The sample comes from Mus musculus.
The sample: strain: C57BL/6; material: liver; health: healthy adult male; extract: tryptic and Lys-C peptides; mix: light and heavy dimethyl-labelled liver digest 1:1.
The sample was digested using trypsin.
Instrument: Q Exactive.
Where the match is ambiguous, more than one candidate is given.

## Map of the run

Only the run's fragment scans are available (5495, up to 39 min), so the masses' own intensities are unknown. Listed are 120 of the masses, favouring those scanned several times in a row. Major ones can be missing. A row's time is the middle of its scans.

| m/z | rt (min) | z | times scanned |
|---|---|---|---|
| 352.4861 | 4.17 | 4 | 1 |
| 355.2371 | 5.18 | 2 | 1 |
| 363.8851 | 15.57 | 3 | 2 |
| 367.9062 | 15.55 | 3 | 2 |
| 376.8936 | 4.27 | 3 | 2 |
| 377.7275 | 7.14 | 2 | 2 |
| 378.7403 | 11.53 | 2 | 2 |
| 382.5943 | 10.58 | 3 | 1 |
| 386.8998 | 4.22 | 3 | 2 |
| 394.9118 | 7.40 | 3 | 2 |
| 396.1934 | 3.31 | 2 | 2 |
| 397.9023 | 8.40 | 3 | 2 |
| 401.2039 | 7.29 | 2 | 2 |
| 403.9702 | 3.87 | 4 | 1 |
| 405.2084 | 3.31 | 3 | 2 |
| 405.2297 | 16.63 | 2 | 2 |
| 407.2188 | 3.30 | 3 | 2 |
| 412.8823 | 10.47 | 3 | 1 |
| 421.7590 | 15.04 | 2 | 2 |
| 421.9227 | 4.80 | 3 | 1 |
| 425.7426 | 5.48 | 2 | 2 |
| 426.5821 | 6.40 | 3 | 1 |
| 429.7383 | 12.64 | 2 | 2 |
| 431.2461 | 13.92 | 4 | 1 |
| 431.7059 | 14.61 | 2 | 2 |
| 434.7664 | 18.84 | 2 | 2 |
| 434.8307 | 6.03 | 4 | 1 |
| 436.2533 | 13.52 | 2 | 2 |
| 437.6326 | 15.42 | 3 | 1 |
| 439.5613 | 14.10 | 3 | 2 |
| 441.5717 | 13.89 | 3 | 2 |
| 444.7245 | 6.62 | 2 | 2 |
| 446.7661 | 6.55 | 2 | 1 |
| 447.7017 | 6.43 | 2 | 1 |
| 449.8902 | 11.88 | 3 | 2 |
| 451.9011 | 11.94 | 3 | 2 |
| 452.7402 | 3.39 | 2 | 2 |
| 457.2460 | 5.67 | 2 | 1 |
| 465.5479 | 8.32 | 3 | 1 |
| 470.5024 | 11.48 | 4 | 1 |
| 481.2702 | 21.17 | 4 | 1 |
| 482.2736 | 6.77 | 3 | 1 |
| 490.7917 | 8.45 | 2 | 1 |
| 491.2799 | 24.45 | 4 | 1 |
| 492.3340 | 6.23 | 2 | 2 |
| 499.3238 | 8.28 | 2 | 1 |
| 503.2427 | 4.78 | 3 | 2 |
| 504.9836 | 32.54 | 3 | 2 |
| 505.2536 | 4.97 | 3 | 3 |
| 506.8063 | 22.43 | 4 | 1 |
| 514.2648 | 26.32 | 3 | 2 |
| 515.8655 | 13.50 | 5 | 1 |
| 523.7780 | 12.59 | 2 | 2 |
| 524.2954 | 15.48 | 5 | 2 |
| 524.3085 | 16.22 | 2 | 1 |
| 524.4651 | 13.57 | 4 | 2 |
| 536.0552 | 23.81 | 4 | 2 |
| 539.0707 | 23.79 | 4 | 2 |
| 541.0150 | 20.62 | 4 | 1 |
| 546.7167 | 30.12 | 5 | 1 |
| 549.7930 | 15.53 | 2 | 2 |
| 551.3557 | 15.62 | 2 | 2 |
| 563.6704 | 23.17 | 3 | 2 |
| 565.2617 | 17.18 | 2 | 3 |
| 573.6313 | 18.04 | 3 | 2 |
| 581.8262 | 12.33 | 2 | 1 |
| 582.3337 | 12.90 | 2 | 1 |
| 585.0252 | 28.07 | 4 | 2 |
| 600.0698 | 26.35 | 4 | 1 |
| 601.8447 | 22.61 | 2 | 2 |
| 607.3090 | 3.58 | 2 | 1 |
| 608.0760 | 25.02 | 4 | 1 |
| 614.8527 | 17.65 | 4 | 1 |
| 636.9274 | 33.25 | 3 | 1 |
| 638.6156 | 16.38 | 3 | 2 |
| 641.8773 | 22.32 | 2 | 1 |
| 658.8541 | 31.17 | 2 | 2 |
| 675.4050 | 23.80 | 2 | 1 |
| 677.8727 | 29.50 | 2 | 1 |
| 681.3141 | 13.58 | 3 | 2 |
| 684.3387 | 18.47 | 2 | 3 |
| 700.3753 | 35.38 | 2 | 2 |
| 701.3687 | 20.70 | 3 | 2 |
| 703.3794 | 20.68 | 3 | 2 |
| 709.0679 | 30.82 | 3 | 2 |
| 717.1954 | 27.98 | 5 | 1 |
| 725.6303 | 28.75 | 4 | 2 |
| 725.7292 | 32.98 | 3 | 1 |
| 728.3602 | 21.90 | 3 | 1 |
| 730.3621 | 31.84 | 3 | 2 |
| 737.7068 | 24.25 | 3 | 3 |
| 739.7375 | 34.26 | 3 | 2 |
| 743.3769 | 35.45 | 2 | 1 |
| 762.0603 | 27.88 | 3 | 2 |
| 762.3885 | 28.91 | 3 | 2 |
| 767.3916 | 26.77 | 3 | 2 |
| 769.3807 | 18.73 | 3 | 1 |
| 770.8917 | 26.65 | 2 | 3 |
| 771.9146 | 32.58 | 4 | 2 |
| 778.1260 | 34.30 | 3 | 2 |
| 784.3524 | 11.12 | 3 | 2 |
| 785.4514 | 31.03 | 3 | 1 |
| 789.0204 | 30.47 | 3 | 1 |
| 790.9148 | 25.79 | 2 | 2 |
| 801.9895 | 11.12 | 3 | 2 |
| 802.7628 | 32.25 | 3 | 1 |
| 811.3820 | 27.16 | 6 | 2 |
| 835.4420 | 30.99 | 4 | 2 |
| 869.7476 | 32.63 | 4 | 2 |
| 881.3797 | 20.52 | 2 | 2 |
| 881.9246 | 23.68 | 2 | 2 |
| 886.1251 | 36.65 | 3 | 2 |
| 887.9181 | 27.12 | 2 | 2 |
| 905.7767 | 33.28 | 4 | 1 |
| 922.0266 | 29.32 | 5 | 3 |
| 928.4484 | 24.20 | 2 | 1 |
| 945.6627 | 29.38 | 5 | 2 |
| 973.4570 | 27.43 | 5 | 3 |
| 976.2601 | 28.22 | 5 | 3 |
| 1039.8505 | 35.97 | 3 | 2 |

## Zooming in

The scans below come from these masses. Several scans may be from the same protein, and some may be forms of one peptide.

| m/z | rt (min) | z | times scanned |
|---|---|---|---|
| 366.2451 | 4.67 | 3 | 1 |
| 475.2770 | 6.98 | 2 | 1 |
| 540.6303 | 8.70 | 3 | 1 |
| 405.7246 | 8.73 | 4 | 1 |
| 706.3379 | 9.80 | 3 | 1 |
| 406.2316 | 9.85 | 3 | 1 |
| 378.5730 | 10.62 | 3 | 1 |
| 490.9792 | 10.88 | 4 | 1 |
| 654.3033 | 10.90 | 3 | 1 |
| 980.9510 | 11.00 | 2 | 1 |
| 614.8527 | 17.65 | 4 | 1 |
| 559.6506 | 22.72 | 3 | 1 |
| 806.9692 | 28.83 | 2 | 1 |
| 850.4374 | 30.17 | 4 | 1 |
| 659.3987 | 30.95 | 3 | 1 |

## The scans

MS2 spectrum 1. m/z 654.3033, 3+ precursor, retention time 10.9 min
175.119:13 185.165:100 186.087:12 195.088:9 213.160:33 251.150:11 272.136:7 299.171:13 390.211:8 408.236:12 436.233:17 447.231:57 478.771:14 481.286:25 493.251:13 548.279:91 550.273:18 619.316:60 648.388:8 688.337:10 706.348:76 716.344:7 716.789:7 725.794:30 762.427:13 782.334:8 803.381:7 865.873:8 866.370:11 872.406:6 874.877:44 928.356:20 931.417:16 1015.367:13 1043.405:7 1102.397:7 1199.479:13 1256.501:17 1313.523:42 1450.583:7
Likeliest peptide: VLGQLHGGPSSC(+119.00)SATGTNR
Confidence in the match: 90%
Protein: Protease 1 (P15636, Achromobacter lyticus), a common contaminant
Ion assignments:
185.165	a2
548.279	y5
706.348	y7
619.316	y6
447.231	y4
874.877	y17(2+)
1313.523	y13
213.160	b2
725.794	y14(2+)
928.356	y8
1256.501	y12
436.233	int GQLH
931.417	y18(2+)
175.119	y1
299.171	int LGQ
1199.479	y11
762.427	b8
186.087	int GQ
866.370	y17-NH3(2+)
251.150	int LH
688.337	y7-H2O
195.088	int HG
782.334	y15(2+)
865.873	y17-H2O(2+)
648.388	b6
390.211	y3
716.789	y14-H2O(2+)
1450.583	y14
272.136	y2-NH3

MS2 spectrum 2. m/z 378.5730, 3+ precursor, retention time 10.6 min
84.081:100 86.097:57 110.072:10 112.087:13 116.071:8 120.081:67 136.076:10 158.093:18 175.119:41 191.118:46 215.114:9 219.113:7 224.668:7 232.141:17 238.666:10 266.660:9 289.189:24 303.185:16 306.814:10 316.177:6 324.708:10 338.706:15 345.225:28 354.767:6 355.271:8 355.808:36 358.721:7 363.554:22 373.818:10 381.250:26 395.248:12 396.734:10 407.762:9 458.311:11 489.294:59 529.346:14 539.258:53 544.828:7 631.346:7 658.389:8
Likeliest peptide: K(+28.03)YK(+28.03)EALLGR
Confidence in the match: 50%
Not ruled out: (+28.03)-KYK(+28.03)EALLGR [40%]
Protein: Rho GDP-dissociation inhibitor 1 (Arhgdia, Q99PT1)
Ion assignments (top candidate):
489.294	y8(2+)
86.097	Imm-L/I
175.119	y1
345.225	y3
158.093	y1-NH3
232.141	y2
303.185	b4(2+)
338.706	b5(2+)
529.346	y5
112.087	Imm-R-NH3
395.248	b6(2+)
458.311	y4
238.666	b3(2+)
136.076	Imm-Y
215.114	y2-NH3
407.762	y7(2+)
658.389	y6

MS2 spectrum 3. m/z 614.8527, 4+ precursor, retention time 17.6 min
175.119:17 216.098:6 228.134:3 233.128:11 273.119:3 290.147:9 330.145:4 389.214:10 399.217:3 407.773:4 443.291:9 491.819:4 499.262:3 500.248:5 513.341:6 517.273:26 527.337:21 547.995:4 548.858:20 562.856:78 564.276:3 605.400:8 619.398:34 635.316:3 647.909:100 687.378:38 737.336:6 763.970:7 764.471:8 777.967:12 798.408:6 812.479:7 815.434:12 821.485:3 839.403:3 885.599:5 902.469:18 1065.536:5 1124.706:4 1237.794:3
Likeliest peptide: (+28.03)-KVISTTK(+28.03)APAAIGPYSQAVQVDR
Confidence in the match: 50%
Not ruled out: K(+28.03)VISTTK(+28.03)APAAIGPYSQAVQVDR [35%]
Protein: 2-iminobutanoate/2-iminopropanoate deaminase (Rida, P52760)
Ion assignments (top candidate):
647.909	b13(2+)
562.856	b11(2+)
687.378	y6
619.398	b12(2+)
517.273	y4
527.337	b10(2+)
902.469	y8
175.119	y1
815.434	y7
777.967	b15(2+)
389.214	y3
443.291	b8(2+)
290.147	y2
812.479	b16-H2O(2+)
798.408	y7-NH3
216.098	int SQ
1065.536	y9
500.248	y4-NH3
407.773	b7(2+)
491.819	b9(2+)
547.995	b16(3+)
1124.706	b11
228.134	int VQ
399.217	y7-H2O(2+)
499.262	y4-H2O
1237.794	b12
821.485	b16(2+)
273.119	y2-NH3

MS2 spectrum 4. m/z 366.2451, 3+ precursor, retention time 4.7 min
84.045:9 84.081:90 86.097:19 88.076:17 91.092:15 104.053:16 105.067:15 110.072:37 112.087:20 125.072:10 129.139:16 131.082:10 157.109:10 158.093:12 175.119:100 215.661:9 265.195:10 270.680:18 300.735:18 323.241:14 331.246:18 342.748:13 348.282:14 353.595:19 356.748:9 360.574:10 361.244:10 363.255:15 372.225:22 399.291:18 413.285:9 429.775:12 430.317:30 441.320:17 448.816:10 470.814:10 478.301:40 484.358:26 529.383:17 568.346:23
Likeliest peptide: SQK(+28.03)PVVVK(+28.03)R
Confidence in the match: 90%
Protein: Large ribosomal subunit protein eL28 (Rpl28, P41105)
Ion assignments:
175.119	y1
430.317	y3
568.346	b5
372.225	b3
112.087	Imm-R-NH3
331.246	y2
441.320	y7(2+)
529.383	y4
363.255	y6(2+)
158.093	y1-NH3
360.574	parent-NH3(3+)
265.195	y4(2+)
157.109	y1-H2O
413.285	y3-NH3
215.661	y3(2+)
84.045	Imm-Q-NH3

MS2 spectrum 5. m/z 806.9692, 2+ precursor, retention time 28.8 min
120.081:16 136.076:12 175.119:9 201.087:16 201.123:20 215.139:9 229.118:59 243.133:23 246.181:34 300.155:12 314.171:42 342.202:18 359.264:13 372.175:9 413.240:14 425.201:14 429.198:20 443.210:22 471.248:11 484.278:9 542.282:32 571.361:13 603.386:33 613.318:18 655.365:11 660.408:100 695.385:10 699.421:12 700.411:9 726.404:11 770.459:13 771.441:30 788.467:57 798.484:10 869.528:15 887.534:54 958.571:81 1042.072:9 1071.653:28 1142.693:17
Likeliest peptide: VEIEAIAVQGPFIK(+28.03)A
Confidence in the match: 90%
Protein: 2-iminobutanoate/2-iminopropanoate deaminase (Rida, P52760)
Ion assignments:
660.408	y6
958.571	y9
229.118	b2
788.467	y7
887.534	y8
314.171	int IEA
246.181	y2
603.386	y5
542.282	b5
771.441	y7-NH3
1071.653	y10
243.133	int EI
443.210	int EIEA
201.123	a2
342.202	b3
1142.693	y11
201.087	int EA
120.081	Imm-F
359.264	y3
655.365	b6
726.404	b7
471.248	b4
372.175	int EIE
215.139	int EI-CO

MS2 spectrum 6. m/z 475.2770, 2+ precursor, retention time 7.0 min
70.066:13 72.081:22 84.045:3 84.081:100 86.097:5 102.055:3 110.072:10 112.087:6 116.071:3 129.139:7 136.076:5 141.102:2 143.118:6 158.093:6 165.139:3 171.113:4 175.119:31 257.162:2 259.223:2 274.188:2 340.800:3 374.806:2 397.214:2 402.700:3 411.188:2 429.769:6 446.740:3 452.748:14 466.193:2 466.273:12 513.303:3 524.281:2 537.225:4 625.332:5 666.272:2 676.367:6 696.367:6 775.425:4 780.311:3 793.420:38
Likeliest peptide: (+28.03)-KPATSYVR
Confidence in the match: 55%
Not ruled out: K(+28.03)PATSYVR [35%]
Protein: Large ribosomal subunit protein eL28 (Rpl28, P41105)
Ion assignments (top candidate):
84.081	Imm-K-NH3
793.420	y7
175.119	y1
72.081	Imm-V
70.066	Imm-P
466.273	parent-H2O(2+)
129.139	a1
676.367	b6
696.367	y6
112.087	Imm-R-NH3
158.093	y1-NH3
136.076	Imm-Y
625.332	y5
513.303	b5
257.162	y2-NH3
397.214	y7(2+)
274.188	y2
524.281	y4

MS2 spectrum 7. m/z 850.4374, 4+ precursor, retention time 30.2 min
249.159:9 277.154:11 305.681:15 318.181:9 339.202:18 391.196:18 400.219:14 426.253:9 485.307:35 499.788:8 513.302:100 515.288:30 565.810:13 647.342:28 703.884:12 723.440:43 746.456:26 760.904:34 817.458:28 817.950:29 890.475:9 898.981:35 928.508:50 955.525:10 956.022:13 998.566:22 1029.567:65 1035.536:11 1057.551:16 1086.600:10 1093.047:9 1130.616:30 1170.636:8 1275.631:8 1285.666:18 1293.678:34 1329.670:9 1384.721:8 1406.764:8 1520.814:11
Likeliest peptide: K(+28.03)ENIPLQFSEDC(+57.02)LYLNIYTPADLTK(+28.03)NSR
Confidence in the match: 80%
Protein: Carboxylesterase 1D (Ces1d, Q8VCT4), if the peptide is right
Ion assignments:
513.302	b4
1029.567	y9
723.440	b6
485.307	a4
898.981	y15(2+)
1293.678	y11
760.904	y13(2+)
515.288	y9(2+)
1130.616	y10
817.458	y14(2+)
647.342	y11(2+)
746.456	y6
998.566	b8
339.202	int PLQ
391.196	int YLN
305.681	b5(2+)
400.219	b3
565.810	y10(2+)
956.022	y16(2+) isotope
703.884	y12(2+)
277.154	int LY
1035.536	y17(2+)
1520.814	y13
955.525	y16(2+)
249.159	int LY-CO
890.475	y15-NH3(2+)
1093.047	y18(2+)
426.253	b7(2+)
1329.670	b11
499.788	b8(2+)
1406.764	y12

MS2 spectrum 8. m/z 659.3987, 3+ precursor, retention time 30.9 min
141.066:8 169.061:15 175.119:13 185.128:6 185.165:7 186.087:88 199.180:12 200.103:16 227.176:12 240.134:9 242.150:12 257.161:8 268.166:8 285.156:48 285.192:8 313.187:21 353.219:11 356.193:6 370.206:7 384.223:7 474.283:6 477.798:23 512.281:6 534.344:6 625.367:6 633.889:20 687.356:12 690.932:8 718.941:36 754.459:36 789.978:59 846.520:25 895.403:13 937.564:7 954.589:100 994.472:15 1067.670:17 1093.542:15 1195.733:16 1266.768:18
Likeliest peptide: ANVIAAGLAQIPQK(+28.03)VLWR
Confidence in the match: 85%
Protein: UDP-glucuronosyltransferase (Ugt2b34, Q8K154)
Ion assignments:
954.589	y7
186.087	b2
789.978	y14(2+)
285.156	b3
754.459	y13(2+)
718.941	y12(2+)
846.520	y15(2+)
477.798	y7(2+)
313.187	int LAQ
633.889	y10(2+)
1266.768	y10
1067.670	y8
200.103	int AQ
1195.733	y9
169.061	b2-NH3
175.119	y1
242.150	int QI
285.192	int QK(+28.03)
257.161	a3
937.564	y7-NH3
370.206	int GLAQ
185.128	int IA
474.283	y3
534.344	y8(2+)

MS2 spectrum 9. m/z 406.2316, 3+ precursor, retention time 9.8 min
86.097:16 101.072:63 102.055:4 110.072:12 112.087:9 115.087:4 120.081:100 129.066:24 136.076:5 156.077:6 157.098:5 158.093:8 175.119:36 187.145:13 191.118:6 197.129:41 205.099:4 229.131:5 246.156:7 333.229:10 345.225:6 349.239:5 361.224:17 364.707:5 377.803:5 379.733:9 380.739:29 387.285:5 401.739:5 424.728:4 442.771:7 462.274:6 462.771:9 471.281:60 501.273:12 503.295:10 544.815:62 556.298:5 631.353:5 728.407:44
Likeliest peptide: GAFGK(+28.03)PQGTVAR
Confidence in the match: 90%
Protein: Large ribosomal subunit protein uL16-like (Rpl10l, P86048) (or a close relative)
Ion assignments:
120.081	Imm-F
101.072	a2
544.815	y10(2+)
471.281	y9(2+)
728.407	y7
175.119	y1
129.066	b2
361.224	int FGK(+28.03)
503.295	y5
462.771	y9-NH3(2+)
112.087	Imm-R-NH3
158.093	y1-NH3
442.771	y8(2+)
246.156	y2
345.225	y3
462.274	y9-H2O(2+)
364.707	y7(2+)
229.131	y2-NH3
631.353	y6
205.099	int FG

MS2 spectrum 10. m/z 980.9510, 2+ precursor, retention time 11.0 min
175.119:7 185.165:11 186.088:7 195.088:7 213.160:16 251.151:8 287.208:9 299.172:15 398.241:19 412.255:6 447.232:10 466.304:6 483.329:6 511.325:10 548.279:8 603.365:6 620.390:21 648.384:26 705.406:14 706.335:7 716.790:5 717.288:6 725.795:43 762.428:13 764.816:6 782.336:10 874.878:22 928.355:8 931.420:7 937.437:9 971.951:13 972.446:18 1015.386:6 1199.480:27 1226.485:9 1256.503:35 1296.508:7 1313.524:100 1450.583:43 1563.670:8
Same neutral mass as scan 1, in a different charge state and at about the same time. Recurring here: that scan's y11, y12, y13, y14, y14(2+), y15(2+), y17(2+) and y18(2+).
Likeliest peptide: VLGQLHGGPSSC(+119.00)SATGTNR
Confidence in the match: 85%
Protein: Protease 1 (P15636, Achromobacter lyticus), a common contaminant
Ion assignments:
1313.524	y13
1450.583	y14
725.795	y14(2+)
1256.503	y12
1199.480	y11
648.384	b6
874.878	y17(2+)
620.390	a6
398.241	b4
972.446	parent-NH3(2+)
213.160	b2
299.172	int LGQ
705.406	b7
762.428	b8
971.951	parent-H2O(2+)
185.165	a2
447.232	y4
511.325	b5
782.336	y15(2+)
1563.670	y15
251.151	int LH
548.279	y5
928.355	y8
195.088	int HG
931.420	y18(2+)
175.119	y1
1296.508	y13-NH3
186.088	int GQ
412.255	int LGQL
483.329	a5
717.288	y14-NH3(2+)
716.790	y14-H2O(2+)

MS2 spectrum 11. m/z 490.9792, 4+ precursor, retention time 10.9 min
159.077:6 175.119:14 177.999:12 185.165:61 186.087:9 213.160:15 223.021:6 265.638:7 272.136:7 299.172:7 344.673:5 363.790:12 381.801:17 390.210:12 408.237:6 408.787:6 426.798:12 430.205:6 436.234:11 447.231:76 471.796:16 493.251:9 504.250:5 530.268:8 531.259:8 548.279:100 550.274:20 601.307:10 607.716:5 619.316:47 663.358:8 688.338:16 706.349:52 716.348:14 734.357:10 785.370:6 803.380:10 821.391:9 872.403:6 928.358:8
Likeliest peptide: VLGQLHGGPSSC(+119.00)SATGTNR
Confidence in the match: 40%
Protein: Protease 1 (P15636, Achromobacter lyticus), a common contaminant, if the peptide is right
Ion assignments:
548.279	y5
447.231	y4
185.165	a2
706.349	y7
619.316	y6
688.338	y7-H2O
213.160	b2
175.119	y1
390.210	y3
436.234	int GQLH
601.307	y6-H2O
186.087	int GQ
928.358	y8
530.268	y5-H2O
272.136	y2-NH3
299.172	int LGQ
265.638	y5-H2O(2+)
430.205	y4-NH3
159.077	int SA
344.673	y7-H2O(2+)

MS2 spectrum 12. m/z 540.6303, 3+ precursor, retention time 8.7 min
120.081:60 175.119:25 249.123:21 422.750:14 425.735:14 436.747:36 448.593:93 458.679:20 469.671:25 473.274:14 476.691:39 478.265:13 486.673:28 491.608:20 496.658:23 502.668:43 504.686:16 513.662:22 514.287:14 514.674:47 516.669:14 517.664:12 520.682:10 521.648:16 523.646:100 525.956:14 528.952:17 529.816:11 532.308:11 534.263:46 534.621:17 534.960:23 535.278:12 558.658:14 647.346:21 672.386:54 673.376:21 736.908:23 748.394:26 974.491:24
Likeliest peptide: FEGK(+28.03)K(+28.03)PETLGSNTR
Confidence in the match: 90%
Protein: UDP-glucuronosyltransferase (Ugt2b34, Q8K154)
Ion assignments:
448.593	y12(3+)
120.081	Imm-F
672.386	y12(2+)
534.263	y5
436.747	b7(2+)
748.394	y7
175.119	y1
974.491	y9
736.908	y13(2+)
249.123	a2
647.346	y6
491.608	y13(3+)
478.265	b8-H2O(2+)

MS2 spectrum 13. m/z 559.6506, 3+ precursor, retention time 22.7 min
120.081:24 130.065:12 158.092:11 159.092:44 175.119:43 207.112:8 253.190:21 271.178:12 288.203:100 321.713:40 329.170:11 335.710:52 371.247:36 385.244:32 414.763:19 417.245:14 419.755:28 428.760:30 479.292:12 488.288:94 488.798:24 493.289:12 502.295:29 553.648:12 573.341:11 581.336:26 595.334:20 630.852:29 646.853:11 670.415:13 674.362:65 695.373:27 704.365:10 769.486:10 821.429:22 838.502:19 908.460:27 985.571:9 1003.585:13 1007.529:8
Likeliest peptide: LK(+28.03)DK(+28.03)EVSFWAELR
Confidence in the match: 90%
Protein: Carboxylesterase 1D (Ces1d, Q8VCT4)
Ion assignments:
288.203	y2
674.362	y5
335.710	b5(2+)
159.092	Imm-W
175.119	y1
385.244	b3
428.760	b7(2+)
502.295	b8(2+)
630.852	b10(2+)
419.755	b7-H2O(2+)
695.373	b11(2+)
908.460	y7
120.081	Imm-F
821.429	y6
253.190	b2-NH3
595.334	b9(2+)
838.502	b7-H2O
417.245	y3
1003.585	b8
670.415	b5
493.289	b8-H2O(2+)
553.648	parent-H2O(3+)
271.178	y2-NH3
158.092	y1-NH3
646.853	y10(2+)
329.170	y5-NH3(2+)
769.486	b6
704.365	y11(2+)
985.571	b8-H2O
1007.529	y8

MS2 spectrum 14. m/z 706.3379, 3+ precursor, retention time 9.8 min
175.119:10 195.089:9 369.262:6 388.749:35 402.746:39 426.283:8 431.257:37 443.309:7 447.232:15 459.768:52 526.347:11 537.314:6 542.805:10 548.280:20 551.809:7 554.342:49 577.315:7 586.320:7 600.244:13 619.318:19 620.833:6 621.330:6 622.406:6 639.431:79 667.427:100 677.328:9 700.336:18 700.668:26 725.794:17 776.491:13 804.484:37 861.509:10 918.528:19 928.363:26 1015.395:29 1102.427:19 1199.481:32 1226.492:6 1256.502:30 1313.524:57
Against scan 1, the neutral mass is about 156.10 Da heavier. The peaks in common include scan 1's y4, y5, y6, y8, y11, y12, y13 and y14(2+). Shifted by that mass: scan 1's b2 to 369.262 (b3 here), b6 to 804.484 (b7 here), b8 to 918.528 (b9 here).
Likeliest peptide: RVLGQLHGGPSSC(+119.00)SATGTNR
Confidence in the match: 85%
Protein: Protease 1 (P15636, Achromobacter lyticus), a common contaminant
Ion assignments:
667.427	b6
639.431	a6
1313.524	y13
459.768	b9(2+)
554.342	b5
402.746	b7(2+)
431.257	b8(2+)
804.484	b7
1199.481	y11
1256.502	y12
1015.395	y9
700.668	parent-NH3(3+)
928.363	y8
548.280	y5
1102.427	y10
918.528	b9
619.318	y6
700.336	parent-H2O(3+)
725.794	y14(2+)
447.232	y4
776.491	a7
600.244	y11(2+)
526.347	a5
542.805	b11-H2O(2+)
861.509	b8
175.119	y1
195.089	int HG
426.283	b4
551.809	b11(2+)
586.320	b12-H2O(2+)
369.262	b3
537.314	b5-NH3

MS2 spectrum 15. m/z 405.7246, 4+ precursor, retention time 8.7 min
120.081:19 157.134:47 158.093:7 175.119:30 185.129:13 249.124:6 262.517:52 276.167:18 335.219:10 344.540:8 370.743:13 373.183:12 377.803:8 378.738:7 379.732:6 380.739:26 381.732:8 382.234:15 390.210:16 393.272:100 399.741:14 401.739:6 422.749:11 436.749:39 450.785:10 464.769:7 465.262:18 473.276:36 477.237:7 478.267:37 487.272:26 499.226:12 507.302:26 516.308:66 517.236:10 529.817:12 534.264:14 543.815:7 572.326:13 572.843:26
The same neutral mass as scan 12, in a different charge state and at about the same time. Shared peaks include scan 12's b7(2+), y1 and y5.
Likeliest peptide: FEGK(+28.03)K(+28.03)PETLGSNTR
Confidence in the match: 80%
Protein: UDP-glucuronosyltransferase (Ugt2b34, Q8K154), if the peptide is right
Ion assignments:
436.749	b7(2+)
478.267	b8-H2O(2+)
175.119	y1
487.272	b8(2+)
120.081	Imm-F
276.167	y2
390.210	y3
534.264	y5
572.326	b10(2+)
373.183	y3-NH3
517.236	y5-NH3
477.237	y4
543.815	b9(2+)
158.093	y1-NH3
249.124	a2

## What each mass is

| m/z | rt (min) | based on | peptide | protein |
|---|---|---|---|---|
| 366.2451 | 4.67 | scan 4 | SQK(+28.03)PVVVK(+28.03)R | Rpl28 |
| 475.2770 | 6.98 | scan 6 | (+28.03)-KPATSYVR (site uncertain) | Rpl28 |
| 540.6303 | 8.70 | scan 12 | FEGK(+28.03)K(+28.03)PETLGSNTR | Ugt2b34 |
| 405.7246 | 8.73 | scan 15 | FEGK(+28.03)K(+28.03)PETLGSNTR (uncertain) | Ugt2b34, if the peptide is right |
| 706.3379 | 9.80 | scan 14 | RVLGQLHGGPSSC(+119.00)SATGTNR | Protease 1 (P15636) of Achromobacter lyticus, a contaminant |
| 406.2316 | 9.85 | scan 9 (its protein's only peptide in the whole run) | GAFGK(+28.03)PQGTVAR | Rpl10l (or a close relative) (rests on one peptide) |
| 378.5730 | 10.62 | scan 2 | K(+28.03)YK(+28.03)EALLGR (site uncertain) | Arhgdia |
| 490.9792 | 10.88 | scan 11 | VLGQLHGGPSSC(+119.00)SATGTNR (only a guess) | Protease 1 (P15636) of Achromobacter lyticus, a contaminant, if the peptide is right |
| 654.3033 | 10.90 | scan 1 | VLGQLHGGPSSC(+119.00)SATGTNR | Protease 1 (P15636) of Achromobacter lyticus, a contaminant |
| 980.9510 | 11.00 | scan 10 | VLGQLHGGPSSC(+119.00)SATGTNR | Protease 1 (P15636) of Achromobacter lyticus, a contaminant |
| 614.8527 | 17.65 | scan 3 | (+28.03)-KVISTTK(+28.03)APAAIGPYSQAVQVDR (site uncertain) | Rida |
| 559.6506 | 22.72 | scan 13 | LK(+28.03)DK(+28.03)EVSFWAELR | Ces1d |
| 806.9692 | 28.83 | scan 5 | VEIEAIAVQGPFIK(+28.03)A | Rida |
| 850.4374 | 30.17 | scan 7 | K(+28.03)ENIPLQFSEDC(+57.02)LYLNIYTPADLTK(+28.03)NSR (uncertain) | Ces1d, if the peptide is right |
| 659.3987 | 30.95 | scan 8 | ANVIAAGLAQIPQK(+28.03)VLWR | Ugt2b34 |

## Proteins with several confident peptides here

- Scans 1, 10 and 14: 2 peptides of Protease 1 (P15636, Achromobacter lyticus), a common contaminant. These scans cover residues 409-428 of its 653 residues. Scan 11 may belong here too.
- Scans 3 and 5: 2 peptides of 2-iminobutanoate/2-iminopropanoate deaminase (Rida, P52760). These scans cover residues 7-29 and 121-135 of its 135 residues.
- Scans 4 and 6: 2 peptides of Large ribosomal subunit protein eL28 (Rpl28, P41105). These scans cover residues 72-79 and 120-128 of its 137 residues.
- Scans 8 and 12: 2 peptides of UDP-glucuronosyltransferase (Ugt2b34, Q8K154). These scans cover residues 324-355 of its 532 residues. Scan 15 may belong here too.